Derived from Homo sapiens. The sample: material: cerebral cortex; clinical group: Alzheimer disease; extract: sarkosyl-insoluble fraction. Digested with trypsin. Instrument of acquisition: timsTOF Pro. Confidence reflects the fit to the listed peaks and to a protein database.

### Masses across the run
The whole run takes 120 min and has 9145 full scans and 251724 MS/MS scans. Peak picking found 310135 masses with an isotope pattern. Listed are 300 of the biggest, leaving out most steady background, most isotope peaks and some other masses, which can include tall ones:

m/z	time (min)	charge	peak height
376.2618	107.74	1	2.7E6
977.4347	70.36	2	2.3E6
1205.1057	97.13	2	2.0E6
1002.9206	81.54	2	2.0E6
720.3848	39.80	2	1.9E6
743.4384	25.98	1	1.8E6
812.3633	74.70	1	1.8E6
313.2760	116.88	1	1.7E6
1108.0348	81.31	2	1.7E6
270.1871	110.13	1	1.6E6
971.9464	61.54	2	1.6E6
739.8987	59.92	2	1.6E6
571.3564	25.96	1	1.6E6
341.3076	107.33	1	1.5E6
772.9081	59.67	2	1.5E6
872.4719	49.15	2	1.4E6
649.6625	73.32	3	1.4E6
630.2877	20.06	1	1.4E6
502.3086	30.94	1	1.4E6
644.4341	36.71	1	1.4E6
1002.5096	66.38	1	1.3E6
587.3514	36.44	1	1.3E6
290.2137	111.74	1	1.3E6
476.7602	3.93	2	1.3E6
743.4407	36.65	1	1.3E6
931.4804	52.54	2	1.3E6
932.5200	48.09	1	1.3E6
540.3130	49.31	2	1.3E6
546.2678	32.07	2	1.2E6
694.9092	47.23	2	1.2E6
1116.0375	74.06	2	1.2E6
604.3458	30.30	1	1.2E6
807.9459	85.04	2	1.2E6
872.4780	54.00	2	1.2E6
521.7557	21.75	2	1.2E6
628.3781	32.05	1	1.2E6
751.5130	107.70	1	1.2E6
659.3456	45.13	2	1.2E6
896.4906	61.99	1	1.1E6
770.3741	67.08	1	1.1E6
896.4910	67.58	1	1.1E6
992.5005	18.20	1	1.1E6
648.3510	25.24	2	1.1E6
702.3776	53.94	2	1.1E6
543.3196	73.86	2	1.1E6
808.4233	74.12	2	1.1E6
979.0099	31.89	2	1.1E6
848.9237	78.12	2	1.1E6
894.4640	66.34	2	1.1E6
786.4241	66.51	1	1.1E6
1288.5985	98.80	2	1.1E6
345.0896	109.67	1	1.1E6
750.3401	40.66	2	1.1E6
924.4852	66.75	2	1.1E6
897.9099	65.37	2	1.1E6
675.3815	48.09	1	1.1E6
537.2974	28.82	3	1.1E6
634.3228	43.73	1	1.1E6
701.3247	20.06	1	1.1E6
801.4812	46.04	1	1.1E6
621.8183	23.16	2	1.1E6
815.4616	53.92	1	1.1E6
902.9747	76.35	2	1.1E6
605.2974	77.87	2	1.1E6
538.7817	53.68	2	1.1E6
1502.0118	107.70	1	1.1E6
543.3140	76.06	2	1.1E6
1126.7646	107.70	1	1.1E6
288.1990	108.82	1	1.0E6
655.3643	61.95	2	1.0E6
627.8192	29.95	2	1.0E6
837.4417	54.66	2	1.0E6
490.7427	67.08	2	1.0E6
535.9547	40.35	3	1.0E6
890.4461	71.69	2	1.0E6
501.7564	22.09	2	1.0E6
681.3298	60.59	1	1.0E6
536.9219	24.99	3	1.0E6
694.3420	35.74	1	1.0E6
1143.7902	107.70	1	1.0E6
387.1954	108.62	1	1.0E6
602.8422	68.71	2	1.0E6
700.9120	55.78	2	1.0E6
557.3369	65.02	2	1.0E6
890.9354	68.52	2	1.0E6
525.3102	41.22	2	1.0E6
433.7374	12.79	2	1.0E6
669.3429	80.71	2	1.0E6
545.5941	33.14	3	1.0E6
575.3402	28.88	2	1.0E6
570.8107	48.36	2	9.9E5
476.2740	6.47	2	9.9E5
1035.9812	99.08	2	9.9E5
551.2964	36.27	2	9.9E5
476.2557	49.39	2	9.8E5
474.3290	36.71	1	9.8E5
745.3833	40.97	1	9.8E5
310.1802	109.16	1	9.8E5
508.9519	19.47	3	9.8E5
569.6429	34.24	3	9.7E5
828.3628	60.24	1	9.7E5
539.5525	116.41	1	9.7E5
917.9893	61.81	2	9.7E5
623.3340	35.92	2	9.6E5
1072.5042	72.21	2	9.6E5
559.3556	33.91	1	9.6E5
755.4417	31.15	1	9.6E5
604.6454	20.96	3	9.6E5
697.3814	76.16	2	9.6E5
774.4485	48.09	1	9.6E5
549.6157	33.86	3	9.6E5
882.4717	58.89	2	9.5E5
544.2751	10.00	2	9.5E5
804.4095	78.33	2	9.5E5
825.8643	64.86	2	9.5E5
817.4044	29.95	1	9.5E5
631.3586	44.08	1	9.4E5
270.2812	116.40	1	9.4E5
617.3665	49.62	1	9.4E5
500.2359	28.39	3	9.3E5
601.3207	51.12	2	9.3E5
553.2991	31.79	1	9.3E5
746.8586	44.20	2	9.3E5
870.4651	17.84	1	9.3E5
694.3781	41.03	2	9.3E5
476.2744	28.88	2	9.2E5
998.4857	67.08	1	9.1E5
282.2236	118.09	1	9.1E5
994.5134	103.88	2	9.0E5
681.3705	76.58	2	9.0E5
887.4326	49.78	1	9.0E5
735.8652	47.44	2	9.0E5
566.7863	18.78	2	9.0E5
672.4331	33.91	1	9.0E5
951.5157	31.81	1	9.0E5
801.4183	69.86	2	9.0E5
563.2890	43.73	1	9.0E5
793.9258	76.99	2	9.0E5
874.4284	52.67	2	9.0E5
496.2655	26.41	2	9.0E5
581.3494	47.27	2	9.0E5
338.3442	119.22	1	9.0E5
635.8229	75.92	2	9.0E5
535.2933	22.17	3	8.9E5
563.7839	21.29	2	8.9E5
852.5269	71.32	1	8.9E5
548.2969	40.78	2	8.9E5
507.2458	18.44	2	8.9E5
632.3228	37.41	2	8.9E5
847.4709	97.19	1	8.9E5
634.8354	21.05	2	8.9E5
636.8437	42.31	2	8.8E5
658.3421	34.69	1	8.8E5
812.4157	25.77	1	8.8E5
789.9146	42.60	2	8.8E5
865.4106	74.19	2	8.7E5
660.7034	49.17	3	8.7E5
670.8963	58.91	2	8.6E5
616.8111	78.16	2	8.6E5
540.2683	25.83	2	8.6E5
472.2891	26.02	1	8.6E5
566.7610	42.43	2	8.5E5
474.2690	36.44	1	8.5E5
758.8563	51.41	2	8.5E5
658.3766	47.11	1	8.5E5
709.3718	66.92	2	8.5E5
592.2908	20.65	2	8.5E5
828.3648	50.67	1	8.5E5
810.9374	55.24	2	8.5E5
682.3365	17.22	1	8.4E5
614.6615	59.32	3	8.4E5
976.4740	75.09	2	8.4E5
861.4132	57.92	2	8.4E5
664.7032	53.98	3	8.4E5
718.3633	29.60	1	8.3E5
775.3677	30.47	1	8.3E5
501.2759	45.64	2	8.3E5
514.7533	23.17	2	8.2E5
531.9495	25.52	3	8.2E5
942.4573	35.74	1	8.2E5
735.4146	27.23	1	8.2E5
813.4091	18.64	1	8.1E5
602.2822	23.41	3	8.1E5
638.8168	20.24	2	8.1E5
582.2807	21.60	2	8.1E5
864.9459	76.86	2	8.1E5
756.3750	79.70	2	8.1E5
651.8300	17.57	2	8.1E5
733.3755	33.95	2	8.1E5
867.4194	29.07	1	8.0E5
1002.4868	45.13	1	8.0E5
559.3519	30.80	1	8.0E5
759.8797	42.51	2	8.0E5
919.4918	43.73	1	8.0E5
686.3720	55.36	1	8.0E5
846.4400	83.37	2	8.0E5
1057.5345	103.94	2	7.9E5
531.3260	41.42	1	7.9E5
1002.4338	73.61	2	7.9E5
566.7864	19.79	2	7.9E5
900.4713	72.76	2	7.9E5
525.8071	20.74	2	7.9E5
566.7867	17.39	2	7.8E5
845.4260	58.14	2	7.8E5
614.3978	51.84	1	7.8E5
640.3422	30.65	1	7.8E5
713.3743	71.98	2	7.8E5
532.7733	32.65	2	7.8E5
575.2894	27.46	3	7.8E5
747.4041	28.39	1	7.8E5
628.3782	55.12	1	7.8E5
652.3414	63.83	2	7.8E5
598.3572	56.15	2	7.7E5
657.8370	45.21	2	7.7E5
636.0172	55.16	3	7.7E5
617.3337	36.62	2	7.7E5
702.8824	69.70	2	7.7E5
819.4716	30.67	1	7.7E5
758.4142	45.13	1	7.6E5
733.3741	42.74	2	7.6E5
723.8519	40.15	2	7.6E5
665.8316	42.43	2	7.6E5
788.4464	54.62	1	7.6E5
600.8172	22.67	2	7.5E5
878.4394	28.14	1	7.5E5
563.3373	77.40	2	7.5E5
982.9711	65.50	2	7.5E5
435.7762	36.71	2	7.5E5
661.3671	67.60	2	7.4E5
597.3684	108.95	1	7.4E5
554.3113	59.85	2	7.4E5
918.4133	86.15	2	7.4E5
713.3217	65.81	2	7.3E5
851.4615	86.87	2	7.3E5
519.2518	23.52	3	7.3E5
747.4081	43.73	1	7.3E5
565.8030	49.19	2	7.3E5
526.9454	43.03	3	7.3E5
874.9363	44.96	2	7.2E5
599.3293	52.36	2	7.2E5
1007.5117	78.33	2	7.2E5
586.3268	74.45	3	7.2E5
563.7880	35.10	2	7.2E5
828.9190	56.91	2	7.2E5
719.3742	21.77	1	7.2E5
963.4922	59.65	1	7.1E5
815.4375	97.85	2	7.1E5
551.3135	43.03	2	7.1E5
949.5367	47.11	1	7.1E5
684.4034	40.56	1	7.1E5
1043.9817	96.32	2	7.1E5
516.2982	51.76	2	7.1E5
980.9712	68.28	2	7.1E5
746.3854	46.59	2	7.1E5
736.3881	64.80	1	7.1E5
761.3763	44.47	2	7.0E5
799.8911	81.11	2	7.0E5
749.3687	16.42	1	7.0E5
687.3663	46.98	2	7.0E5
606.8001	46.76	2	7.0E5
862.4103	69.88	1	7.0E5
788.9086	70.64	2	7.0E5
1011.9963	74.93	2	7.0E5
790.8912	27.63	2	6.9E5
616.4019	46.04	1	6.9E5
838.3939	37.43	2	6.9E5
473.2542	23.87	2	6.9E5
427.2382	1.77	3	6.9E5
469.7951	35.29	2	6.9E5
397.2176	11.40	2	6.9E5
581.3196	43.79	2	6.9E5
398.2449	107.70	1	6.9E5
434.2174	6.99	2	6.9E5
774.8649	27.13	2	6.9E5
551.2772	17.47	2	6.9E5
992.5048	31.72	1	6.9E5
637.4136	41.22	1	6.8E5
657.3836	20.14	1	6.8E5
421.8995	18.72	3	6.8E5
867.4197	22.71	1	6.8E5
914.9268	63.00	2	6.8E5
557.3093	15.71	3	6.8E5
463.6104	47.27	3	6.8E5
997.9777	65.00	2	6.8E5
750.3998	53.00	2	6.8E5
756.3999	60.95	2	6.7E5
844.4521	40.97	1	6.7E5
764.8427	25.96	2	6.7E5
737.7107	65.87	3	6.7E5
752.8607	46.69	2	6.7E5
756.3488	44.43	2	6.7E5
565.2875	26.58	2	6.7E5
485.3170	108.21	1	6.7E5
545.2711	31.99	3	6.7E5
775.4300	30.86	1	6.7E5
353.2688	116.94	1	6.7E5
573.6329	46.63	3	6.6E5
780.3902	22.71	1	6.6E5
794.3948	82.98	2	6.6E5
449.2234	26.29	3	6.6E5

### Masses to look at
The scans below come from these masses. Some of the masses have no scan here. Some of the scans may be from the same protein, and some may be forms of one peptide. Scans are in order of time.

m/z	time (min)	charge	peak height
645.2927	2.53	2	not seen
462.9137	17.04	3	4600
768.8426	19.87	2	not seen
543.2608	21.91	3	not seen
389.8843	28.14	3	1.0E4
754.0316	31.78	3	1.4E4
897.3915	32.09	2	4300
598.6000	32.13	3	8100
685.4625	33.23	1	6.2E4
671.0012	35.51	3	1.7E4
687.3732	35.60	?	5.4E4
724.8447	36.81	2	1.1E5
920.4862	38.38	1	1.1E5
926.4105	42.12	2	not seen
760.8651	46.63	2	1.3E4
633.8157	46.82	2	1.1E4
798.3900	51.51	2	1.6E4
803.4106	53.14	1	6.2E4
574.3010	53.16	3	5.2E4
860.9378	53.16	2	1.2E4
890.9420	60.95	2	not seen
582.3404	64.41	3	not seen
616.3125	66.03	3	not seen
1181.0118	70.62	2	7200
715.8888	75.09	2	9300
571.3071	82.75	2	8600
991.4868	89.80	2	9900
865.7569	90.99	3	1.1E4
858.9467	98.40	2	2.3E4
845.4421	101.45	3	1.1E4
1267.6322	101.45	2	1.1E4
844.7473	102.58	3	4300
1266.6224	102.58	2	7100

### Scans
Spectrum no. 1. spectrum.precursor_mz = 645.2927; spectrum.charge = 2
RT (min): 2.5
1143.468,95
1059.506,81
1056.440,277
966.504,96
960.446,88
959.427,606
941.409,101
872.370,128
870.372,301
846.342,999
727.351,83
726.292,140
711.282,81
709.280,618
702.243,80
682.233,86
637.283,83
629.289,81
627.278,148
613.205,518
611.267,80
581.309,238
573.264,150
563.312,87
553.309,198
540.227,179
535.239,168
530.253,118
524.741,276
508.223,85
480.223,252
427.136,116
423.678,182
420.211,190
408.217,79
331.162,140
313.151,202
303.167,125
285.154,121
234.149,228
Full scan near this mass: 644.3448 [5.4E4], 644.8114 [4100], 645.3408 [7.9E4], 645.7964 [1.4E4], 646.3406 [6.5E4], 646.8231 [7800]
Interpretation: GSSVIHC[Propionamide]DADSK
Chance of being right: 0.99
Source protein: C4b-binding protein alpha chain (C4BPA, P04003)
Interpreted peaks: 234.149 y2, 420.211 y4, 535.239 y5, 709.280 y6, 846.342 y7, 423.678 y7^2, 959.427 y8, 480.223 y8^2, 573.264 y10^2, 331.162 b4, 581.309 b6, 870.372 b8, 941.409 b9, 1056.440 b10, 1143.468 b11, 313.151 b4-H2O, 303.167 a4, 553.309 a6, 540.227 int IHC[Propionamide]D

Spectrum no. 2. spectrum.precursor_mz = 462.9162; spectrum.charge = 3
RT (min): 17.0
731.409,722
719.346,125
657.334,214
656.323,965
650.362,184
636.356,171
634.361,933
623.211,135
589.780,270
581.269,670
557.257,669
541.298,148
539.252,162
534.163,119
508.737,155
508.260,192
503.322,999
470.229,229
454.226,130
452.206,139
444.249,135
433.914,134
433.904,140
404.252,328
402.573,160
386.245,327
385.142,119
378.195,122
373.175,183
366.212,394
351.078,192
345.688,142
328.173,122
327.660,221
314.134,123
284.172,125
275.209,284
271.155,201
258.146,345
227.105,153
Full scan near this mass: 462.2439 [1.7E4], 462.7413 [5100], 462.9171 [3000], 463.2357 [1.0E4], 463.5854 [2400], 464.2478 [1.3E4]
Interpretation: SPEKDVPMVEKK
Chance of being right: 0.99
Source protein: AP-3 complex subunit delta-1 (AP3D1, O14617)
Interpreted peaks: 275.209 y2, 404.252 y3, 503.322 y4, 634.361 y5, 731.409 y6, 366.212 y6^2, 650.362 y11^2, 433.904 y11^3, 314.134 b3, 557.257 b5, 656.323 b6, 386.245 y3-H2O, 539.252 b5-H2O, 227.105 int PE, 258.146 int EK, 328.173 int VPM, 373.175 int EKD, 470.229 int PEKD

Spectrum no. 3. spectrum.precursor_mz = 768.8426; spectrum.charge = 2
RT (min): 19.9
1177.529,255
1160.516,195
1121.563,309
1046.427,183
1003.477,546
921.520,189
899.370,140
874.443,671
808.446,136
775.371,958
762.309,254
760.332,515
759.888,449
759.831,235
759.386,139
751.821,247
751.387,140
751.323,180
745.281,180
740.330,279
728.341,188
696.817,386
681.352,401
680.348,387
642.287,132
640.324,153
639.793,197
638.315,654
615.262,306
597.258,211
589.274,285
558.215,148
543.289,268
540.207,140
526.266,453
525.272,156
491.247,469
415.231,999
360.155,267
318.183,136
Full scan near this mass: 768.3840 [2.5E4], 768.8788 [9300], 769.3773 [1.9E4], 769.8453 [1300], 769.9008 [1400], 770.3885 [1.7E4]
Interpretation: GSNTC[Propionamide]EVHFENTK
Chance of being right: 0.99
Source protein: Complex I assembly factor ACAD9, mitochondrial (ACAD9, Q9H845)
Interpreted peaks: 491.247 y4, 638.315 y5, 775.371 y6, 874.443 y7, 1003.477 y8, 1177.529 y9, 589.274 y9^2, 639.793 y10^2, 696.817 y11^2, 740.330 y12^2, 360.155 b4, 762.309 b7, 899.370 b8, 1046.427 b9, 1160.516 y9-NH3, 745.281 b7-NH3, 759.831 parent-H2O^2, 760.332 parent-NH3^2

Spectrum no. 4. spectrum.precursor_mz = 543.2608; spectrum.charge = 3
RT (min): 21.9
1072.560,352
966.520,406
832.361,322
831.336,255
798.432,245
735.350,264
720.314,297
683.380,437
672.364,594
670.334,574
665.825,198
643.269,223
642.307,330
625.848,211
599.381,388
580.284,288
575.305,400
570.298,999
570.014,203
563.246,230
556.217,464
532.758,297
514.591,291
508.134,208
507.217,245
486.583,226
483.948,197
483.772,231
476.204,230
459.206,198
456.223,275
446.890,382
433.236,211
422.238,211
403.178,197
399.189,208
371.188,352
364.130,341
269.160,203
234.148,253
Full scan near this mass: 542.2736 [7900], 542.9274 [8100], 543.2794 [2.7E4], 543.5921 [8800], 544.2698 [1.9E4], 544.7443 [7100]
Interpretation: SAMHEFQNLHAQSK
Chance of being right: 0.99
Source protein: Glycogen [starch] synthase, muscle (GYS1, P13807)
Interpreted peaks: 234.148 y2, 433.236 y4, 570.298 y5, 683.380 y6, 1072.560 y9, 446.890 y11^3, 735.350 y12^2, 556.217 b5, 831.336 b7

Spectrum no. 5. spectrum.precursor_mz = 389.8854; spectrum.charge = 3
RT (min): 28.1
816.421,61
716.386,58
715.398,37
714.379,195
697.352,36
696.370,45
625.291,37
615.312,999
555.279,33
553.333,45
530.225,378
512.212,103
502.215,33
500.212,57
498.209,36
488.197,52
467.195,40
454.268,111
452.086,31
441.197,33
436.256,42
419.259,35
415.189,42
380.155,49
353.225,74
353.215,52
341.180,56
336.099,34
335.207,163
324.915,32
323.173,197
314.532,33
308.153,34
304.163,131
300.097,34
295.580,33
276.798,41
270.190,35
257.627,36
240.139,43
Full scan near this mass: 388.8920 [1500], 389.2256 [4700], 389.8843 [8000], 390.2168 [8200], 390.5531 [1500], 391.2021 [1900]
Interpretation: none found

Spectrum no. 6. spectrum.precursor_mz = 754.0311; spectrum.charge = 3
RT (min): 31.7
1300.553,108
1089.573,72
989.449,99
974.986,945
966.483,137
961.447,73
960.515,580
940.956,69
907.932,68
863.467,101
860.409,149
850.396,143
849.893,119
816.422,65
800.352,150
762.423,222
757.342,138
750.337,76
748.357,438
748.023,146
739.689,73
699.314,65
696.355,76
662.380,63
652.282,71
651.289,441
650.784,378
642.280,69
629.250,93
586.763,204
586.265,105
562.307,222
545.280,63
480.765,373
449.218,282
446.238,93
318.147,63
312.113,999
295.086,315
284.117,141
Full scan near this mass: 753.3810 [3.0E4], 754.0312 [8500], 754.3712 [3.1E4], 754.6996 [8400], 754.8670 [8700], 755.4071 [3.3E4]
Interpretation: C[Propionamide]HPGYKPTTDEPTTVIC[Propionamide]QK
Chance of being right: 0.99
Source protein: C4b-binding protein alpha chain (C4BPA, P04003)
Interpreted peaks: 449.218 y3, 562.307 y4, 762.423 y6, 863.467 y7, 960.515 y8, 480.765 y8^2, 1089.573 y9, 545.280 y9^2, 816.422 y14^2, 974.986 y17^2, 312.113 b2, 629.250 b5, 757.342 b6, 586.265 b10^2, 1300.553 b11, 650.784 b11^2, 699.314 b12^2, 800.352 b14^2, 849.893 b15^2, 966.483 y17-NH3^2, 642.280 b11-NH3^2, 284.117 a2, 748.023 parent-H2O^3, 748.357 parent-NH3^3, 318.147 int PGY, 446.238 int PGYK, 651.289 b11^2 iso1, 850.396 b15^2 iso1

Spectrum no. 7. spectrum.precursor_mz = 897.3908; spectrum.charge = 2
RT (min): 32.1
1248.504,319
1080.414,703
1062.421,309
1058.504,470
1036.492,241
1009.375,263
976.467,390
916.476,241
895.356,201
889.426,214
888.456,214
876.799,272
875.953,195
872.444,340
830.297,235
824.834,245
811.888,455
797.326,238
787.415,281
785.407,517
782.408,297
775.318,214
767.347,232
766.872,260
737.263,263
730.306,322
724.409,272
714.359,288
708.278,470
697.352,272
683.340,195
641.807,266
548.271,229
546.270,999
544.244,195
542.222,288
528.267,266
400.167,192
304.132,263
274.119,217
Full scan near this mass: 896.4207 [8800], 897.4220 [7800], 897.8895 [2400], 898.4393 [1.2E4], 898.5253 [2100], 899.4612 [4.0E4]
Interpretation: SC[Propionamide]SYSHWSAPAPQC[Propionamide]K
Chance of being right: 0.80
Lower-ranked matches: something unlisted 0.20
Source protein: C4b-binding protein alpha chain (C4BPA, P04003), if the peptide is right
Interpreted peaks: 546.270 y4, 714.359 y6, 785.407 y7, 872.444 y8, 1058.504 y9, 641.807 y11^2, 1009.375 b8, 1080.414 b9, 1248.504 b11, 304.132 y2-NH3, 1062.421 b9-H2O, 400.167 int PQC[Propionamide]

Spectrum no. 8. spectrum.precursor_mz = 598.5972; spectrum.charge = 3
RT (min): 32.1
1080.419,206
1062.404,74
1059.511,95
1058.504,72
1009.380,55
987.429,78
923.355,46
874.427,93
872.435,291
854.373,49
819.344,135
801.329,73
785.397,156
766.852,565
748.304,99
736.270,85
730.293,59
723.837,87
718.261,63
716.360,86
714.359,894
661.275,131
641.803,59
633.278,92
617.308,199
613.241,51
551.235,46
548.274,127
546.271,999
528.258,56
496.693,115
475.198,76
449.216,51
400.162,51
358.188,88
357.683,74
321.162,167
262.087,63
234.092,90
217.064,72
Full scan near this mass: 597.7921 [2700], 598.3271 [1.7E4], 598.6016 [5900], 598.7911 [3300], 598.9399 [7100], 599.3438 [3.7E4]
Interpretation: SC[Propionamide]SYSHWSAPAPQC[Propionamide]K
Chance of being right: 0.99
Source protein: C4b-binding protein alpha chain (C4BPA, P04003)
Interpreted peaks: 321.162 y2, 449.216 y3, 546.271 y4, 617.308 y5, 714.359 y6, 357.683 y6^2, 785.397 y7, 872.435 y8, 1058.504 y9, 641.803 y11^2, 766.852 y13^2, 262.087 b2, 736.270 b6, 1009.380 b8, 1080.419 b9, 528.258 y4-H2O, 718.261 b6-H2O, 1062.404 b9-H2O, 234.092 a2, 400.162 int PQC[Propionamide], 1059.511 y9 iso1

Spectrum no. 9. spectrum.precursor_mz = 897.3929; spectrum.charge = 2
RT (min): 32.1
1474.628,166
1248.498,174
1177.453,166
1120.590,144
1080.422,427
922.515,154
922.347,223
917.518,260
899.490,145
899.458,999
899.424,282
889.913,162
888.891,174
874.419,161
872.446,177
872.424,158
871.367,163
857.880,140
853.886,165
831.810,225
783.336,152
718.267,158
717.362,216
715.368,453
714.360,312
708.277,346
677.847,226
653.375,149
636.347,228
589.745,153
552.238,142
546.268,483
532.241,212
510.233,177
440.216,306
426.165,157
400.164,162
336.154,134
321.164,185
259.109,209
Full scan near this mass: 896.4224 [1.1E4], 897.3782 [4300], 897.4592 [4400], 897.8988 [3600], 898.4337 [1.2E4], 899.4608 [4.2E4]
Same neutral mass as scan 8, at another charge and at about the same time. Recurring here: scan 8's b9, y2, y4, y6 and y8.
Interpretation: SC[Propionamide]SYSHWSAPAPQC[Propionamide]K
Chance of being right: 0.65
Lower-ranked matches: something unlisted 0.35
Source protein: C4b-binding protein alpha chain (C4BPA, P04003), if the peptide is right
Interpreted peaks: 321.164 y2, 546.268 y4, 714.360 y6, 872.424 y8, 853.886 y14^2, 922.347 b7, 1080.422 b9, 1177.453 b10, 1248.498 b11, 718.267 b6-H2O, 888.891 parent-NH3^2, 400.164 int PQC[Propionamide]

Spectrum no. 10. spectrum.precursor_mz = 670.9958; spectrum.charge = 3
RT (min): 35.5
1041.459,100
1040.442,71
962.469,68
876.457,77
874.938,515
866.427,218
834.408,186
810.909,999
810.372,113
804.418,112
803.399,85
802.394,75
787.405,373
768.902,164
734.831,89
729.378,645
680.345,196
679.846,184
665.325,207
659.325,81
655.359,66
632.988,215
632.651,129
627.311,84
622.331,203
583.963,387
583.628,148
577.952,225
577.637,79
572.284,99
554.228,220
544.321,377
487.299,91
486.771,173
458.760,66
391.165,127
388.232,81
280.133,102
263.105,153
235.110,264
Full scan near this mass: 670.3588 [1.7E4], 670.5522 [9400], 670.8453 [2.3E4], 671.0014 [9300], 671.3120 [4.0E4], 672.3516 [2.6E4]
Interpretation: DFQYVDRDGKDQGVNVR
Chance of being right: 0.99
Source protein: Epsin-1 (EPN1, Q9Y6I3)
Interpreted peaks: 388.232 y3, 487.299 y4, 544.321 y5, 787.405 y7, 486.771 y9^2, 622.331 y11^2, 679.846 y12^2, 729.378 y13^2, 810.909 y14^2, 874.938 y15^2, 583.628 y15^3, 632.651 y16^3, 263.105 b2, 391.165 b3, 554.228 b4, 655.359 y6-NH3, 802.394 y14-NH3^2, 866.427 y15-NH3^2, 235.110 a2, 665.325 parent-NH3^3, 632.988 y16^3 iso1, 680.345 y12^2 iso1

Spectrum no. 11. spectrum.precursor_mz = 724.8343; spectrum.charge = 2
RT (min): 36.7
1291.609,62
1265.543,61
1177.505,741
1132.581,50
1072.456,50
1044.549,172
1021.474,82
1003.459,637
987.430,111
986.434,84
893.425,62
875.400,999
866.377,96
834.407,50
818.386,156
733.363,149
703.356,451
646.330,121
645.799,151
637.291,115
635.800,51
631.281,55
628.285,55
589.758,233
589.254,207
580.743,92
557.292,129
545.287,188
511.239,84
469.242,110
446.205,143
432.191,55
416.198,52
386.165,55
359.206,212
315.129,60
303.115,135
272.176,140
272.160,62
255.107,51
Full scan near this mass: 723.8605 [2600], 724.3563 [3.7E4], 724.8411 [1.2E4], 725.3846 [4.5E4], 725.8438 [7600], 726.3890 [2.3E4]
Interpretation: SAIC[Propionamide]QGDGTWSPR
Chance of being right: 0.99
Source protein: C4b-binding protein alpha chain (C4BPA, P04003)
Interpreted peaks: 272.176 y2, 359.206 y3, 545.287 y4, 646.330 y5, 703.356 y6, 818.386 y7, 875.400 y8, 1003.459 y9, 589.254 y10^2, 645.799 y11^2, 272.160 b3, 446.205 b4, 631.281 b6, 1177.505 b11, 986.434 y9-NH3, 580.743 y10-NH3^2, 637.291 y11-NH3^2, 1072.456 b10-H2O, 303.115 int C[Propionamide]Q, 416.198 int IC[Propionamide]Q, 432.191 int GTWS, 589.758 y10^2 iso1

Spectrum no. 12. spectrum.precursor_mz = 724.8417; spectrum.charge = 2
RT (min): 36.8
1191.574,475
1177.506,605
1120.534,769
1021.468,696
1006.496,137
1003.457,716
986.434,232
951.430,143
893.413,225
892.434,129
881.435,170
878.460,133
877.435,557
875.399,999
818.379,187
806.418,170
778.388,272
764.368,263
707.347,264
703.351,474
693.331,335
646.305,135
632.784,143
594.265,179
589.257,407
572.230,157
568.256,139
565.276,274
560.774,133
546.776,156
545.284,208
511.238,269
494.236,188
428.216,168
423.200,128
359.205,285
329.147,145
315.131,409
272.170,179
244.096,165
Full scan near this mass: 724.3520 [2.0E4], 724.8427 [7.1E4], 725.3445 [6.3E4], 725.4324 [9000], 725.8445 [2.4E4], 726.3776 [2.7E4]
The same precursor as scan 11 and at about the same time. Recurring here: scan 11's y2, y3, y4, y6, y7, y8, y9 and y10^2.
Interpretation: SAIC[Propionamide]QGDGTWSPR
Chance of being right: 0.99
Source protein: C4b-binding protein alpha chain (C4BPA, P04003)
Interpreted peaks: 272.170 y2, 359.205 y3, 545.284 y4, 703.351 y6, 818.379 y7, 875.399 y8, 1003.457 y9, 589.257 y10^2, 1177.506 b11, 986.434 y9-NH3

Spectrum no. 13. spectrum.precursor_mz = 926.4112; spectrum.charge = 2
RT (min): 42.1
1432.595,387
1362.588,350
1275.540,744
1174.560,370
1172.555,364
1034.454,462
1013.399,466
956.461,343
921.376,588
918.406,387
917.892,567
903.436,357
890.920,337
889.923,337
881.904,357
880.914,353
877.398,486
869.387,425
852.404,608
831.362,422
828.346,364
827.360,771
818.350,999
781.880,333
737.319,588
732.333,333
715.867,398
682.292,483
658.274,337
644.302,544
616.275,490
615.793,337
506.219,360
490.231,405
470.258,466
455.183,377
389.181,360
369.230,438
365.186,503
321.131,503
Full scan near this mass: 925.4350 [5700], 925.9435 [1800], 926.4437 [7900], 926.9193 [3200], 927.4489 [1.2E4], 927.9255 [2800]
Interpretation: TPYQGC[Propionamide]EALC[Propionamide]C[Propionamide]PEPK
Chance of being right: 0.90
Source protein: C4b-binding protein alpha chain (C4BPA, P04003)
Interpreted peaks: 470.258 y4, 644.302 y5, 818.350 y6, 1362.588 y11, 827.360 y13^2, 490.231 b4, 921.376 b8, 1034.454 b9, 737.319 y12-NH3^2, 917.892 parent-NH3^2, 389.181 int PYQ

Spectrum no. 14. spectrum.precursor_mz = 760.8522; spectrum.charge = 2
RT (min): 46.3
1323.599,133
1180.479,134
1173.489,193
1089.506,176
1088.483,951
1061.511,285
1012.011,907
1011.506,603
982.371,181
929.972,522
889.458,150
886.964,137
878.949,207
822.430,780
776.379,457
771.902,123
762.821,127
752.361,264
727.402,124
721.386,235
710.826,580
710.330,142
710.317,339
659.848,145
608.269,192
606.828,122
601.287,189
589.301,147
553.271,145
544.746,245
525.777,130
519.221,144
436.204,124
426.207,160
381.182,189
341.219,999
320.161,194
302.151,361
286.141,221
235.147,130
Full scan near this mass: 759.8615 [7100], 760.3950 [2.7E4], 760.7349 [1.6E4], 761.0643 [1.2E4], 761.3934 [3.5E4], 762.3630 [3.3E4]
Interpretation: TPSC[Propionamide]GDIC[Propionamide]NFPPK
Chance of being right: 0.99
Source protein: C4b-binding protein alpha chain (C4BPA, P04003)
Interpreted peaks: 341.219 y3, 776.379 y6, 889.458 y7, 1061.511 y9, 710.317 y12^2, 286.141 b3, 1180.479 b10

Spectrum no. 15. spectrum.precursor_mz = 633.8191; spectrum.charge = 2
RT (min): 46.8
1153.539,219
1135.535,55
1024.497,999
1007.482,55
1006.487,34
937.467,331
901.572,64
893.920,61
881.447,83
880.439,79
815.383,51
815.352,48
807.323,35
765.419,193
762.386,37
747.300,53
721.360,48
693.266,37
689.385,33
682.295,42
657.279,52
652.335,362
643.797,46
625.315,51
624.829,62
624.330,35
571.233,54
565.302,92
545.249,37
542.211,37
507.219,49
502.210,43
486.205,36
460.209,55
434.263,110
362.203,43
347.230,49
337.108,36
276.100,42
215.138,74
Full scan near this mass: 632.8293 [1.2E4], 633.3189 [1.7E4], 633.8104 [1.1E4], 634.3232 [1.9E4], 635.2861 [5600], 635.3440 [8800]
Interpretation: LESGDLSMSSIK
Chance of being right: 0.99
Source protein: AP-3 complex subunit delta-1 (AP3D1, O14617)
Interpreted peaks: 347.230 y3, 434.263 y4, 565.302 y5, 652.335 y6, 765.419 y7, 880.439 y8, 937.467 y9, 1024.497 y10, 1153.539 y11, 502.210 b5, 1006.487 y10-H2O, 1007.482 y10-NH3, 1135.535 y11-H2O, 815.352 b8-H2O, 215.138 a2, 881.447 y8 iso1

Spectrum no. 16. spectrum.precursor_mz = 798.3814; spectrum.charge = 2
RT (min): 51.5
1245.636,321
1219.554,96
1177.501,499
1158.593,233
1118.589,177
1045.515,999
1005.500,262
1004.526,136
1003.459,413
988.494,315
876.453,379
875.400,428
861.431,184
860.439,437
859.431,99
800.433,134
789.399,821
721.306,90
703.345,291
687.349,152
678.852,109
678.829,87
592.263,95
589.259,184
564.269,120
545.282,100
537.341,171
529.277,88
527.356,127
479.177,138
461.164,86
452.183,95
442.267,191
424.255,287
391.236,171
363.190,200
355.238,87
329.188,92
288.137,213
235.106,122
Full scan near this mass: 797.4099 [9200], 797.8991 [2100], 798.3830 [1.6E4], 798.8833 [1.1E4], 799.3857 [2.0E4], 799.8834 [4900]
Against scan 12, this peptide measures about 147.08 Da heavier. The peaks in common include that scan's y4, y6, y8, y9 and y10^2.
Interpretation: FSAIC[Propionamide]QGDGTWSPR
Chance of being right: 0.90
Source protein: C4b-binding protein alpha chain (C4BPA, P04003)
Interpreted peaks: 545.282 y4, 703.345 y6, 875.400 y8, 1003.459 y9, 1177.501 y10, 589.259 y10^2, 235.106 b2, 288.137 b3-H2O

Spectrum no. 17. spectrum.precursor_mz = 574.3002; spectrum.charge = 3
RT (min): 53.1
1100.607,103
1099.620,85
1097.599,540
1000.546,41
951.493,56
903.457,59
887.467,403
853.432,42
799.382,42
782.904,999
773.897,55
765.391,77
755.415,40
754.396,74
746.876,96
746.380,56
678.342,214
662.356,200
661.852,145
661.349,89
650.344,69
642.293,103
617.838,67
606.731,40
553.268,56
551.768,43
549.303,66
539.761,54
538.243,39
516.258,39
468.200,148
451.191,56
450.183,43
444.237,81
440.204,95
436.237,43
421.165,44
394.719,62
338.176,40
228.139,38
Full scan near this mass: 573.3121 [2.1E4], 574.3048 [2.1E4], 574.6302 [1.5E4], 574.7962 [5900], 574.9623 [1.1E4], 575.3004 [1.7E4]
Interpretation: GVGWSHPLPQC[Propionamide]EIVK
Chance of being right: 0.99
Source protein: C4b-binding protein alpha chain (C4BPA, P04003)
Interpreted peaks: 662.356 y5, 887.467 y7, 444.237 y7^2, 1000.546 y8, 1097.599 y9, 549.303 y9^2, 617.838 y10^2, 661.349 y11^2, 754.396 y12^2, 782.904 y13^2, 773.897 y13-H2O^2, 468.200 int GWSH, 642.293 int PQC[Propionamide]EI

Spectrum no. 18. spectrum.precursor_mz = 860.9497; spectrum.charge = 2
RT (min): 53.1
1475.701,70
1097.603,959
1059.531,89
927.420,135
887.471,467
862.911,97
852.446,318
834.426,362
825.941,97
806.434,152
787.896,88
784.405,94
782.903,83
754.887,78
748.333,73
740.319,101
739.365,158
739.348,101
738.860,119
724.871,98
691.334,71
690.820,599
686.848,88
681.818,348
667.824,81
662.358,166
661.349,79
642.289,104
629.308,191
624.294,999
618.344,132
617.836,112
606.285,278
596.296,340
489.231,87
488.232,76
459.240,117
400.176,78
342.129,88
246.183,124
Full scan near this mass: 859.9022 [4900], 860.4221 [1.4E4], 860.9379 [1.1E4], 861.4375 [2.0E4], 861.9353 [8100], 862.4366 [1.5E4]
Same neutral mass as scan 17, at another charge and at about the same time. Shared peaks include that scan's y5, y7, y9, y10^2, y11^2 and y13^2.
Interpretation: GVGWSHPLPQC[Propionamide]EIVK
Chance of being right: 0.99
Source protein: C4b-binding protein alpha chain (C4BPA, P04003)
Interpreted peaks: 246.183 y2, 662.358 y5, 887.471 y7, 1097.603 y9, 617.836 y10^2, 661.349 y11^2, 782.903 y13^2, 624.294 b6, 834.426 b8, 1059.531 b10, 681.818 b12^2, 1475.701 b13, 787.896 b14^2, 606.285 b6-H2O, 596.296 a6, 806.434 a8, 852.446 parent-NH3^2, 642.289 int PQC[Propionamide]EI, 739.348 int PLPQC[Propionamide]E

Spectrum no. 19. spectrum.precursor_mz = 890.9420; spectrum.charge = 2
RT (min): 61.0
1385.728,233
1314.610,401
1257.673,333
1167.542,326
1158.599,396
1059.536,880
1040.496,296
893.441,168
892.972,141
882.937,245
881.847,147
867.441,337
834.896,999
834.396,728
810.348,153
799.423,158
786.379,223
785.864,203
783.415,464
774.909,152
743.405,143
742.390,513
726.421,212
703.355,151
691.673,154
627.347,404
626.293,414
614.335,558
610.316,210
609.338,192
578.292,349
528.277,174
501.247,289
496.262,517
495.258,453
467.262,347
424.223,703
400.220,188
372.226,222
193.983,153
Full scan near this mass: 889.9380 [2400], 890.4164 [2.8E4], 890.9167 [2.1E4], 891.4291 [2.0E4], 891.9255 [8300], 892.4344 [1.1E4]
Interpretation: LPQQFQGDQLMAYGGK
Chance of being right: 0.99
Source protein: Laminin subunit alpha-1 (LAMA1, P25391)
Interpreted peaks: 424.223 y4, 495.258 y5, 626.293 y6, 867.441 y8, 1167.542 y11, 1314.610 y12, 785.864 y14^2, 834.396 y15^2, 467.262 b4, 614.335 b5, 742.390 b6, 799.423 b7, 501.247 int PQQF, 834.896 y15^2 iso1

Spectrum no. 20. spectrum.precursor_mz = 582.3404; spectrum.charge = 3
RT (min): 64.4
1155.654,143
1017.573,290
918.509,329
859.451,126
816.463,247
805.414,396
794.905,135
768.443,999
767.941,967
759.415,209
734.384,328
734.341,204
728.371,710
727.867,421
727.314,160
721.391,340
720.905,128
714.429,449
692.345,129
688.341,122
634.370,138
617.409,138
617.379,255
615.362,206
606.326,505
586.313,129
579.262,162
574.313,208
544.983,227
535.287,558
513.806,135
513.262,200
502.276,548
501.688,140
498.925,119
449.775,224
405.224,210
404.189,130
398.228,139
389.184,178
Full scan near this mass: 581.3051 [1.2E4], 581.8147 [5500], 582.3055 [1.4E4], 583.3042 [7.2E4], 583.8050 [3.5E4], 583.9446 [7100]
Interpretation: LPPGIHIVIAQAPGYAK
Chance of being right: 0.99
Source protein: Carboxypeptidase Z (CPZ, Q66K79)
Interpreted peaks: 535.287 y5, 606.326 y6, 734.384 y7, 805.414 y8, 918.509 y9, 1017.573 y10, 767.941 y15^2, 816.463 y16^2, 615.362 b6, 389.184 int APGY, 405.224 int PGIH, 502.276 int PPGIH, 617.379 int PGIHIV, 768.443 y15^2 iso1

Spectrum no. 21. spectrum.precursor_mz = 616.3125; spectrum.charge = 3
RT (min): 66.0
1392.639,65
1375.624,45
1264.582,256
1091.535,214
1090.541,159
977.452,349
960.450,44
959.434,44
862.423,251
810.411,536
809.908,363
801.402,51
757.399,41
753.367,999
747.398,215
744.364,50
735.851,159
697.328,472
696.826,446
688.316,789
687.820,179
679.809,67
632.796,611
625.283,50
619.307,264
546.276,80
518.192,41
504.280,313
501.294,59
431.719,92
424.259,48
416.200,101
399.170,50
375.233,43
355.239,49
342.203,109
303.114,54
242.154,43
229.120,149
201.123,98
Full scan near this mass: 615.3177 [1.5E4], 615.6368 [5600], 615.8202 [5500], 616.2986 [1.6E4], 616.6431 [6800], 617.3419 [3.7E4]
Interpretation: DLILQC[Propionamide]LDDKDESIR
Chance of being right: 0.99
Source protein: AP-3 complex subunit delta-1 (AP3D1, O14617)
Interpreted peaks: 375.233 y3, 504.280 y4, 619.307 y5, 747.398 y6, 862.423 y7, 431.719 y7^2, 977.452 y8, 1090.541 y9, 1264.582 y10, 632.796 y10^2, 1392.639 y11, 696.826 y11^2, 753.367 y12^2, 809.908 y13^2, 229.120 b2, 342.203 b3, 757.399 b6, 959.434 y8-H2O, 1375.624 y11-NH3, 687.820 y11-H2O^2, 688.316 y11-NH3^2, 744.364 y12-H2O^2, 801.402 y13-NH3^2, 201.123 a2, 303.114 int QC[Propionamide], 518.192 int C[Propionamide]LDD, 697.328 y11^2 iso1, 810.411 y13^2 iso1

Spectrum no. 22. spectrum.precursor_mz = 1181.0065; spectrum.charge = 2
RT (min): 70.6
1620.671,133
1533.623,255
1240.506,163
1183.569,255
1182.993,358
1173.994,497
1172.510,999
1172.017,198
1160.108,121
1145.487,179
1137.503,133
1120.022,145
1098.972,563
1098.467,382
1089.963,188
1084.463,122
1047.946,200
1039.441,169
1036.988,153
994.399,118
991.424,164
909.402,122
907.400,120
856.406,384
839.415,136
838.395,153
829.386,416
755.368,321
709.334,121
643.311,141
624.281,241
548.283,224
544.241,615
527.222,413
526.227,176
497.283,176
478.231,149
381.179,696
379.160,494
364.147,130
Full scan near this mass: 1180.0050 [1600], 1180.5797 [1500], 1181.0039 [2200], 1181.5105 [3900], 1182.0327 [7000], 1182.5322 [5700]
Interpretation: SHSTQTLTC[Propionamide]NSDGEWVYNTF
Chance of being right: 0.90
Source protein: C4b-binding protein alpha chain (C4BPA, P04003)
Interpreted peaks: 381.179 y3, 544.241 y4, 643.311 y5, 829.386 y6, 1137.503 y19^2, 755.368 b7, 856.406 b8, 909.402 b16^2, 1047.946 b18^2, 1098.467 b19^2, 364.147 y3-NH3, 526.227 y4-H2O, 527.222 y4-NH3, 624.281 b6-H2O, 838.395 b8-H2O, 1039.441 b18-NH3^2, 1089.963 b19-NH3^2, 1172.017 parent-H2O^2, 1172.510 parent-NH3^2, 379.160 int YNT, 478.231 int VYNT, 1098.972 b19^2 iso1

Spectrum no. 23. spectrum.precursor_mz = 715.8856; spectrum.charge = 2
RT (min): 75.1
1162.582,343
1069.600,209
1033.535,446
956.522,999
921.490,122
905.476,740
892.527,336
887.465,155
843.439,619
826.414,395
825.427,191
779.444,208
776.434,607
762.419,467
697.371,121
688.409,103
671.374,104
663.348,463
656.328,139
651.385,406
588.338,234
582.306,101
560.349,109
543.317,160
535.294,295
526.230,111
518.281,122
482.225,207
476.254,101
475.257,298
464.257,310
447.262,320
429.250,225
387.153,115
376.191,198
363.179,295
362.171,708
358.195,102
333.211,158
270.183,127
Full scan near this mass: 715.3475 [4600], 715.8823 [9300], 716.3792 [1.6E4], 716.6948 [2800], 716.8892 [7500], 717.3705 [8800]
Interpretation: VDFILQPLGM[Oxidation]GPK
Chance of being right: 0.90
Source protein: Carboxypeptidase Z (CPZ, Q66K79)
Interpreted peaks: 358.195 y7^2, 843.439 y8, 956.522 y9, 1069.600 y10, 362.171 b3, 475.257 b4, 588.338 b5, 651.385 y7-CH4SO, 779.444 y8-CH4SO, 826.414 y8-NH3, 892.527 y9-CH4SO, 447.262 a4
Apparently also in the isolation window: GIVEQEIQAMVSK (2+, m/z 716.38): 270.183 b3, 333.211 y3, 535.294 y5, 656.328 b6, 663.348 y6, 776.434 y7, 905.476 y8, 1033.535 y9, 1162.582 y10

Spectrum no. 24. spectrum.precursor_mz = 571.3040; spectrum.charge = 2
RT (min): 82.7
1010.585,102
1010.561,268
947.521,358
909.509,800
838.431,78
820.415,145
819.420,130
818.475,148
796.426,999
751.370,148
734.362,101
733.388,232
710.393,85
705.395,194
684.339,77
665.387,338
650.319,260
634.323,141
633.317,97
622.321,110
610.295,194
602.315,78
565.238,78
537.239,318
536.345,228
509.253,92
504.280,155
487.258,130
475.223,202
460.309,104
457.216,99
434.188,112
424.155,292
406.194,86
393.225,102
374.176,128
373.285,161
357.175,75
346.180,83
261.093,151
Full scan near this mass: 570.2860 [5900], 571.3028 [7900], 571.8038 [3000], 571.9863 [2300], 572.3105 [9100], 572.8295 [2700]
Interpretation: MTLMEYLIK
Chance of being right: 0.99
Source protein: Epsin-1 (EPN1, Q9Y6I3)
Interpreted peaks: 373.285 y3, 536.345 y4, 665.387 y5, 796.426 y6, 909.509 y7, 1010.561 y8, 346.180 b3, 374.176 int LME, 424.155 int MEY, 475.223 int TLME, 537.239 int LMEY

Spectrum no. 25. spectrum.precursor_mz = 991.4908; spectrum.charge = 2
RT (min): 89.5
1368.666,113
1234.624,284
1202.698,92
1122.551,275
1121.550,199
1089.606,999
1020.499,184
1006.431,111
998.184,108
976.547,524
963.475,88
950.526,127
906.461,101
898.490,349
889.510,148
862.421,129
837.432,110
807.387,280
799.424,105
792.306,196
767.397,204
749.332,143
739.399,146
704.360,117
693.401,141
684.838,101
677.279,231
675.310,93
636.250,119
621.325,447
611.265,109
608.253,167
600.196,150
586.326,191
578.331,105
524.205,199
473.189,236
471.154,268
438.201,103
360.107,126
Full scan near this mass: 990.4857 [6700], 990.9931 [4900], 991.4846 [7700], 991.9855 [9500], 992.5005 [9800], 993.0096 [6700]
Interpretation: FN[Deamidated]GEDIDTISPTLGFNIK
Chance of being right: 0.85
Lower-ranked matches: something unlisted 0.15
Source protein: ADP-ribosylation factor-like protein 2 (ARL2, P36404)
Interpreted peaks: 578.331 y5, 889.510 y8, 976.547 y9, 677.279 b6, 792.306 b7, 1006.431 b9

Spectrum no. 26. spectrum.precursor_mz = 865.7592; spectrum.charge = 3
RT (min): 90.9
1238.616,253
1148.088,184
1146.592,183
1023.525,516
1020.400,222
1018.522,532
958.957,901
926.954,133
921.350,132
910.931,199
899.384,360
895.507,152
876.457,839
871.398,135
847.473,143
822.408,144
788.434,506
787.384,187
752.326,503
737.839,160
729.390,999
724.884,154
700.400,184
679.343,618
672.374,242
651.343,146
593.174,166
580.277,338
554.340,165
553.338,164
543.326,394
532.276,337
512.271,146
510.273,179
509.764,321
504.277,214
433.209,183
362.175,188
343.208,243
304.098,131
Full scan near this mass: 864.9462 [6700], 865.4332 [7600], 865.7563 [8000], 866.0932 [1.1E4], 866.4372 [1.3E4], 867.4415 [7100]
Interpretation: C[Propionamide]EDC[Propionamide]QSLVKPDIVFFGESLPAR
Chance of being right: 0.90
Source protein: NAD-dependent protein deacetylase sirtuin-2 (SIRT2, Q8IXJ6)
Interpreted peaks: 343.208 y3, 543.326 y5, 672.374 y6, 729.390 y7, 876.457 y8, 1023.525 y9, 512.271 y9^2, 788.434 y14^2, 1146.592 y20^2, 304.098 b2, 593.174 b4, 921.350 b7, 1020.400 b8

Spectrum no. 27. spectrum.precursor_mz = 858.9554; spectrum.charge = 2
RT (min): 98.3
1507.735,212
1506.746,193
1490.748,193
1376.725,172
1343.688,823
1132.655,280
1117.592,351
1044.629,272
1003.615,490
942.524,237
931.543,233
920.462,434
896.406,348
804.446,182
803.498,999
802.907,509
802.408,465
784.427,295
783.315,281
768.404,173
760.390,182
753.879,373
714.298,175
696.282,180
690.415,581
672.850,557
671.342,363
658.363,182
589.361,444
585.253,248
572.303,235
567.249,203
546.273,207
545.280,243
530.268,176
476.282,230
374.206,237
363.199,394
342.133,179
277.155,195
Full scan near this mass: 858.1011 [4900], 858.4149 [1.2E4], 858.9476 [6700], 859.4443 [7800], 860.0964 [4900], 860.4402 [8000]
Interpretation: LPYPEAIFEISYFK
Chance of being right: 0.90
Source protein: NAD-dependent protein deacetylase sirtuin-2 (SIRT2, Q8IXJ6)
Interpreted peaks: 1117.592 y9, 1343.688 y11, 1506.746 y12, 753.879 y12^2, 802.408 y13^2, 374.206 b3, 671.342 b6, 784.427 b7, 277.155 y2-NH3, 768.404 y6-H2O, 802.907 y13^2 iso1

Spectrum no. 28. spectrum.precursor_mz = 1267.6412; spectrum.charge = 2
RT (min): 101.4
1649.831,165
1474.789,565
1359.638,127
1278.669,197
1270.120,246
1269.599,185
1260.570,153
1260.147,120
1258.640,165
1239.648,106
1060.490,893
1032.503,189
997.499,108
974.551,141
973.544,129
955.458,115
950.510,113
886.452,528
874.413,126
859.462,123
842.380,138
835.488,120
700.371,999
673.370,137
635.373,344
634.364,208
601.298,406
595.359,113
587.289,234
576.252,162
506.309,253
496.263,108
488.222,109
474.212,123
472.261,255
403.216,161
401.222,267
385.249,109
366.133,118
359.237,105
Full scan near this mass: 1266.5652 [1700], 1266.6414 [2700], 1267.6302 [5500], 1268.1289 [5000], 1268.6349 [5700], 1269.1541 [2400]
Interpretation: C[Propionamide]LIAEVWC[Propionamide]PVTDLDSIQFALR
Chance of being right: 0.99
Source protein: V-type proton ATPase 116 kDa subunit a 1 (ATP6V0A1, Q93050)
Interpreted peaks: 359.237 y3, 506.309 y4, 634.364 y5, 1278.669 y11, 1474.789 y13, 401.222 b3, 472.261 b4, 601.298 b5, 700.371 b6, 886.452 b7, 1060.490 b8, 1032.503 a8, 1258.640 parent-H2O^2

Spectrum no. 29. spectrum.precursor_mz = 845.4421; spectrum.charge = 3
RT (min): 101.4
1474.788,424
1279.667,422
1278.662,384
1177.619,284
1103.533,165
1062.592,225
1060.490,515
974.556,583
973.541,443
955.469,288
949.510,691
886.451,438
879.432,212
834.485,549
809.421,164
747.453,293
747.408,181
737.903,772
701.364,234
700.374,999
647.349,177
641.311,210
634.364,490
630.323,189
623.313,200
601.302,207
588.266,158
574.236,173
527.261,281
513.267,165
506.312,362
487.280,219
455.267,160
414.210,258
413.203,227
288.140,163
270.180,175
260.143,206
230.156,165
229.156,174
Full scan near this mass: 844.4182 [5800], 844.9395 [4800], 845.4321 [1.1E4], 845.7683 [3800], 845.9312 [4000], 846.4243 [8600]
Same neutral mass as scan 28, at another charge and at about the same time. The peaks in common include scan 28's b5, b6, b7, b8, y4, y5, y11 and y13.
Interpretation: C[Propionamide]LIAEVWC[Propionamide]PVTDLDSIQFALR
Chance of being right: 0.99
Source protein: V-type proton ATPase 116 kDa subunit a 1 (ATP6V0A1, Q93050)
Interpreted peaks: 506.312 y4, 634.364 y5, 747.453 y6, 834.485 y7, 949.510 y8, 1062.592 y9, 1177.619 y10, 1278.662 y11, 1474.788 y13, 737.903 y13^2, 288.140 b2, 601.302 b5, 700.374 b6, 886.451 b7, 1060.490 b8, 260.143 a2, 413.203 int PVTD, 641.311 int PVTDLD, 1279.667 y11 iso1

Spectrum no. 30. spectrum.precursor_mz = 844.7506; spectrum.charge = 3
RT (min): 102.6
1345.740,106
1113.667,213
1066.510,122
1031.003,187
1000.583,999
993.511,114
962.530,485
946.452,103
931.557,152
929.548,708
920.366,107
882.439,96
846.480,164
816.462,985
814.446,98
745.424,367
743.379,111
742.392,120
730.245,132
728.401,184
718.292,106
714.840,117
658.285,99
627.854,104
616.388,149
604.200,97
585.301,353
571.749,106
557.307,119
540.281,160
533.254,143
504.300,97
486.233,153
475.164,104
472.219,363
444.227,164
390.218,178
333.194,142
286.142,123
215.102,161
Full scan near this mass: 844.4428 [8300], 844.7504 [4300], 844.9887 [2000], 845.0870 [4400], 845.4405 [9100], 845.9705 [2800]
Interpretation: DVAWLGEC[Propionamide]DQGC[Propionamide]LALAELLGWK
Chance of being right: 0.99
Source protein: NAD-dependent protein deacetylase sirtuin-2 (SIRT2, Q8IXJ6)
Interpreted peaks: 333.194 y2, 390.218 y3, 616.388 y5, 745.424 y6, 816.462 y7, 929.548 y8, 1000.583 y9, 1113.667 y10, 1031.003 y18^2, 215.102 b2, 286.142 b3, 472.219 b4, 585.301 b5, 728.401 y6-NH3, 444.227 a4, 557.307 a5, 475.164 int C[Propionamide]DQG, 486.233 int WLGE

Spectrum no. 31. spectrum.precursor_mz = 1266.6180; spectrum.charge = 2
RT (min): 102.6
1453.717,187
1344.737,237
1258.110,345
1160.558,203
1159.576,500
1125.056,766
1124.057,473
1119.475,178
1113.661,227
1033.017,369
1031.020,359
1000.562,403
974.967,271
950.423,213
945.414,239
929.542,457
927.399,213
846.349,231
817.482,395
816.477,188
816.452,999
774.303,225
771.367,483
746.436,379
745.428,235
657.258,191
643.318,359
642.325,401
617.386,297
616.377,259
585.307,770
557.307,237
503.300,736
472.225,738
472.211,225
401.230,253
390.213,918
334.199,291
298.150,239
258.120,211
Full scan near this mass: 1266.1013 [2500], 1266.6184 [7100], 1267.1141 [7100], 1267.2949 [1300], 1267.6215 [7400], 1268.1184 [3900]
The same neutral mass as scan 30, at another charge and at about the same time. The peaks in common include scan 30's b5, y3, y5, y6, y7, y8, y10 and y18^2.
Interpretation: DVAWLGEC[Propionamide]DQGC[Propionamide]LALAELLGWK
Chance of being right: 0.99
Source protein: NAD-dependent protein deacetylase sirtuin-2 (SIRT2, Q8IXJ6)
Interpreted peaks: 390.213 y3, 503.300 y4, 616.377 y5, 745.428 y6, 816.452 y7, 929.542 y8, 1113.661 y10, 1344.737 y12, 1031.020 y18^2, 1124.057 y19^2, 1159.576 y20^2, 472.225 b4, 585.307 b5, 642.325 b6, 771.367 b7, 945.414 b8, 927.399 b8-H2O, 557.307 a5, 1258.110 parent-NH3^2

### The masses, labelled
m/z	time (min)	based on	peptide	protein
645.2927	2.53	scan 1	GSSVIHC[Propionamide]DADSK	C4BPA
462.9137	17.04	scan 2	SPEKDVPMVEKK	AP3D1
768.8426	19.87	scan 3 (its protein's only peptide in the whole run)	GSNTC[Propionamide]EVHFENTK	ACAD9 (rests on one peptide)
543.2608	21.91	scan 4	SAMHEFQNLHAQSK	GYS1
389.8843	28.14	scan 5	no label	-
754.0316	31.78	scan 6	C[Propionamide]HPGYKPTTDEPTTVIC[Propionamide]QK	C4BPA
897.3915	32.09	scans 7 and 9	SC[Propionamide]SYSHWSAPAPQC[Propionamide]K (uncertain)	C4BPA, if the peptide is right
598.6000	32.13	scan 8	SC[Propionamide]SYSHWSAPAPQC[Propionamide]K	C4BPA
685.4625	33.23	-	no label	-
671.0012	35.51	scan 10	DFQYVDRDGKDQGVNVR	EPN1
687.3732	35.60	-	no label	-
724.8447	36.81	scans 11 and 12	SAIC[Propionamide]QGDGTWSPR	C4BPA
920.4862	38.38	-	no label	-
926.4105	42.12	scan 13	TPYQGC[Propionamide]EALC[Propionamide]C[Propionamide]PEPK	C4BPA
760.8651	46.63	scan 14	TPSC[Propionamide]GDIC[Propionamide]NFPPK	C4BPA
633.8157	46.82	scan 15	LESGDLSMSSIK	AP3D1
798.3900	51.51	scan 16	FSAIC[Propionamide]QGDGTWSPR	C4BPA
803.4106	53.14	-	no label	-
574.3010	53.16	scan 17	GVGWSHPLPQC[Propionamide]EIVK	C4BPA
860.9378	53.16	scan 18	GVGWSHPLPQC[Propionamide]EIVK	C4BPA
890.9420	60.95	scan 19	LPQQFQGDQLMAYGGK	LAMA1
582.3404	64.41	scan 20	LPPGIHIVIAQAPGYAK	CPZ
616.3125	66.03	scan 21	DLILQC[Propionamide]LDDKDESIR	AP3D1
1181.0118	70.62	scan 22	SHSTQTLTC[Propionamide]NSDGEWVYNTF	C4BPA
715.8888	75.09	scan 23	VDFILQPLGM[Oxidation]GPK	CPZ
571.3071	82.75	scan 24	MTLMEYLIK	EPN1
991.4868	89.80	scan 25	FN[Deamidated]GEDIDTISPTLGFNIK	ARL2
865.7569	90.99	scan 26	C[Propionamide]EDC[Propionamide]QSLVKPDIVFFGESLPAR	SIRT2
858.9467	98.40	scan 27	LPYPEAIFEISYFK	SIRT2
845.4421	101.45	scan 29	C[Propionamide]LIAEVWC[Propionamide]PVTDLDSIQFALR	ATP6V0A1
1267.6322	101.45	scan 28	C[Propionamide]LIAEVWC[Propionamide]PVTDLDSIQFALR	ATP6V0A1
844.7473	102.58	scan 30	DVAWLGEC[Propionamide]DQGC[Propionamide]LALAELLGWK	SIRT2
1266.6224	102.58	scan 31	DVAWLGEC[Propionamide]DQGC[Propionamide]LALAELLGWK	SIRT2

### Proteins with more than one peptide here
- Scans 1, 6, 8, 11, 12, 13, 14, 16, 17, 18 and 22: 9 peptides of C4b-binding protein alpha chain (C4BPA, P04003). These scans cover residues 88-107, 160-174, 275-286, 332-350, 355-369, 405-431 and 467-481 of its 597 residues. Scans 7 and 9 may belong here too.
- Scans 2, 15 and 21: 3 peptides of AP-3 complex subunit delta-1 (AP3D1, O14617). These scans cover residues 343-357, 829-840 and 1062-1073 of its 1153 residues.
- Scans 10 and 24: 2 peptides of Epsin-1 (EPN1, Q9Y6I3). These scans cover residues 78-86 and 108-124 of its 576 residues.
- Scans 20 and 23: 2 peptides of Carboxypeptidase Z (CPZ, Q66K79). These scans cover residues 544-560 and 577-589 of its 652 residues.
- Scans 26, 27, 30 and 31: 3 peptides of NAD-dependent protein deacetylase sirtuin-2 (SIRT2, Q8IXJ6). These scans cover residues 112-125, 221-242 and 317-338 of its 389 residues.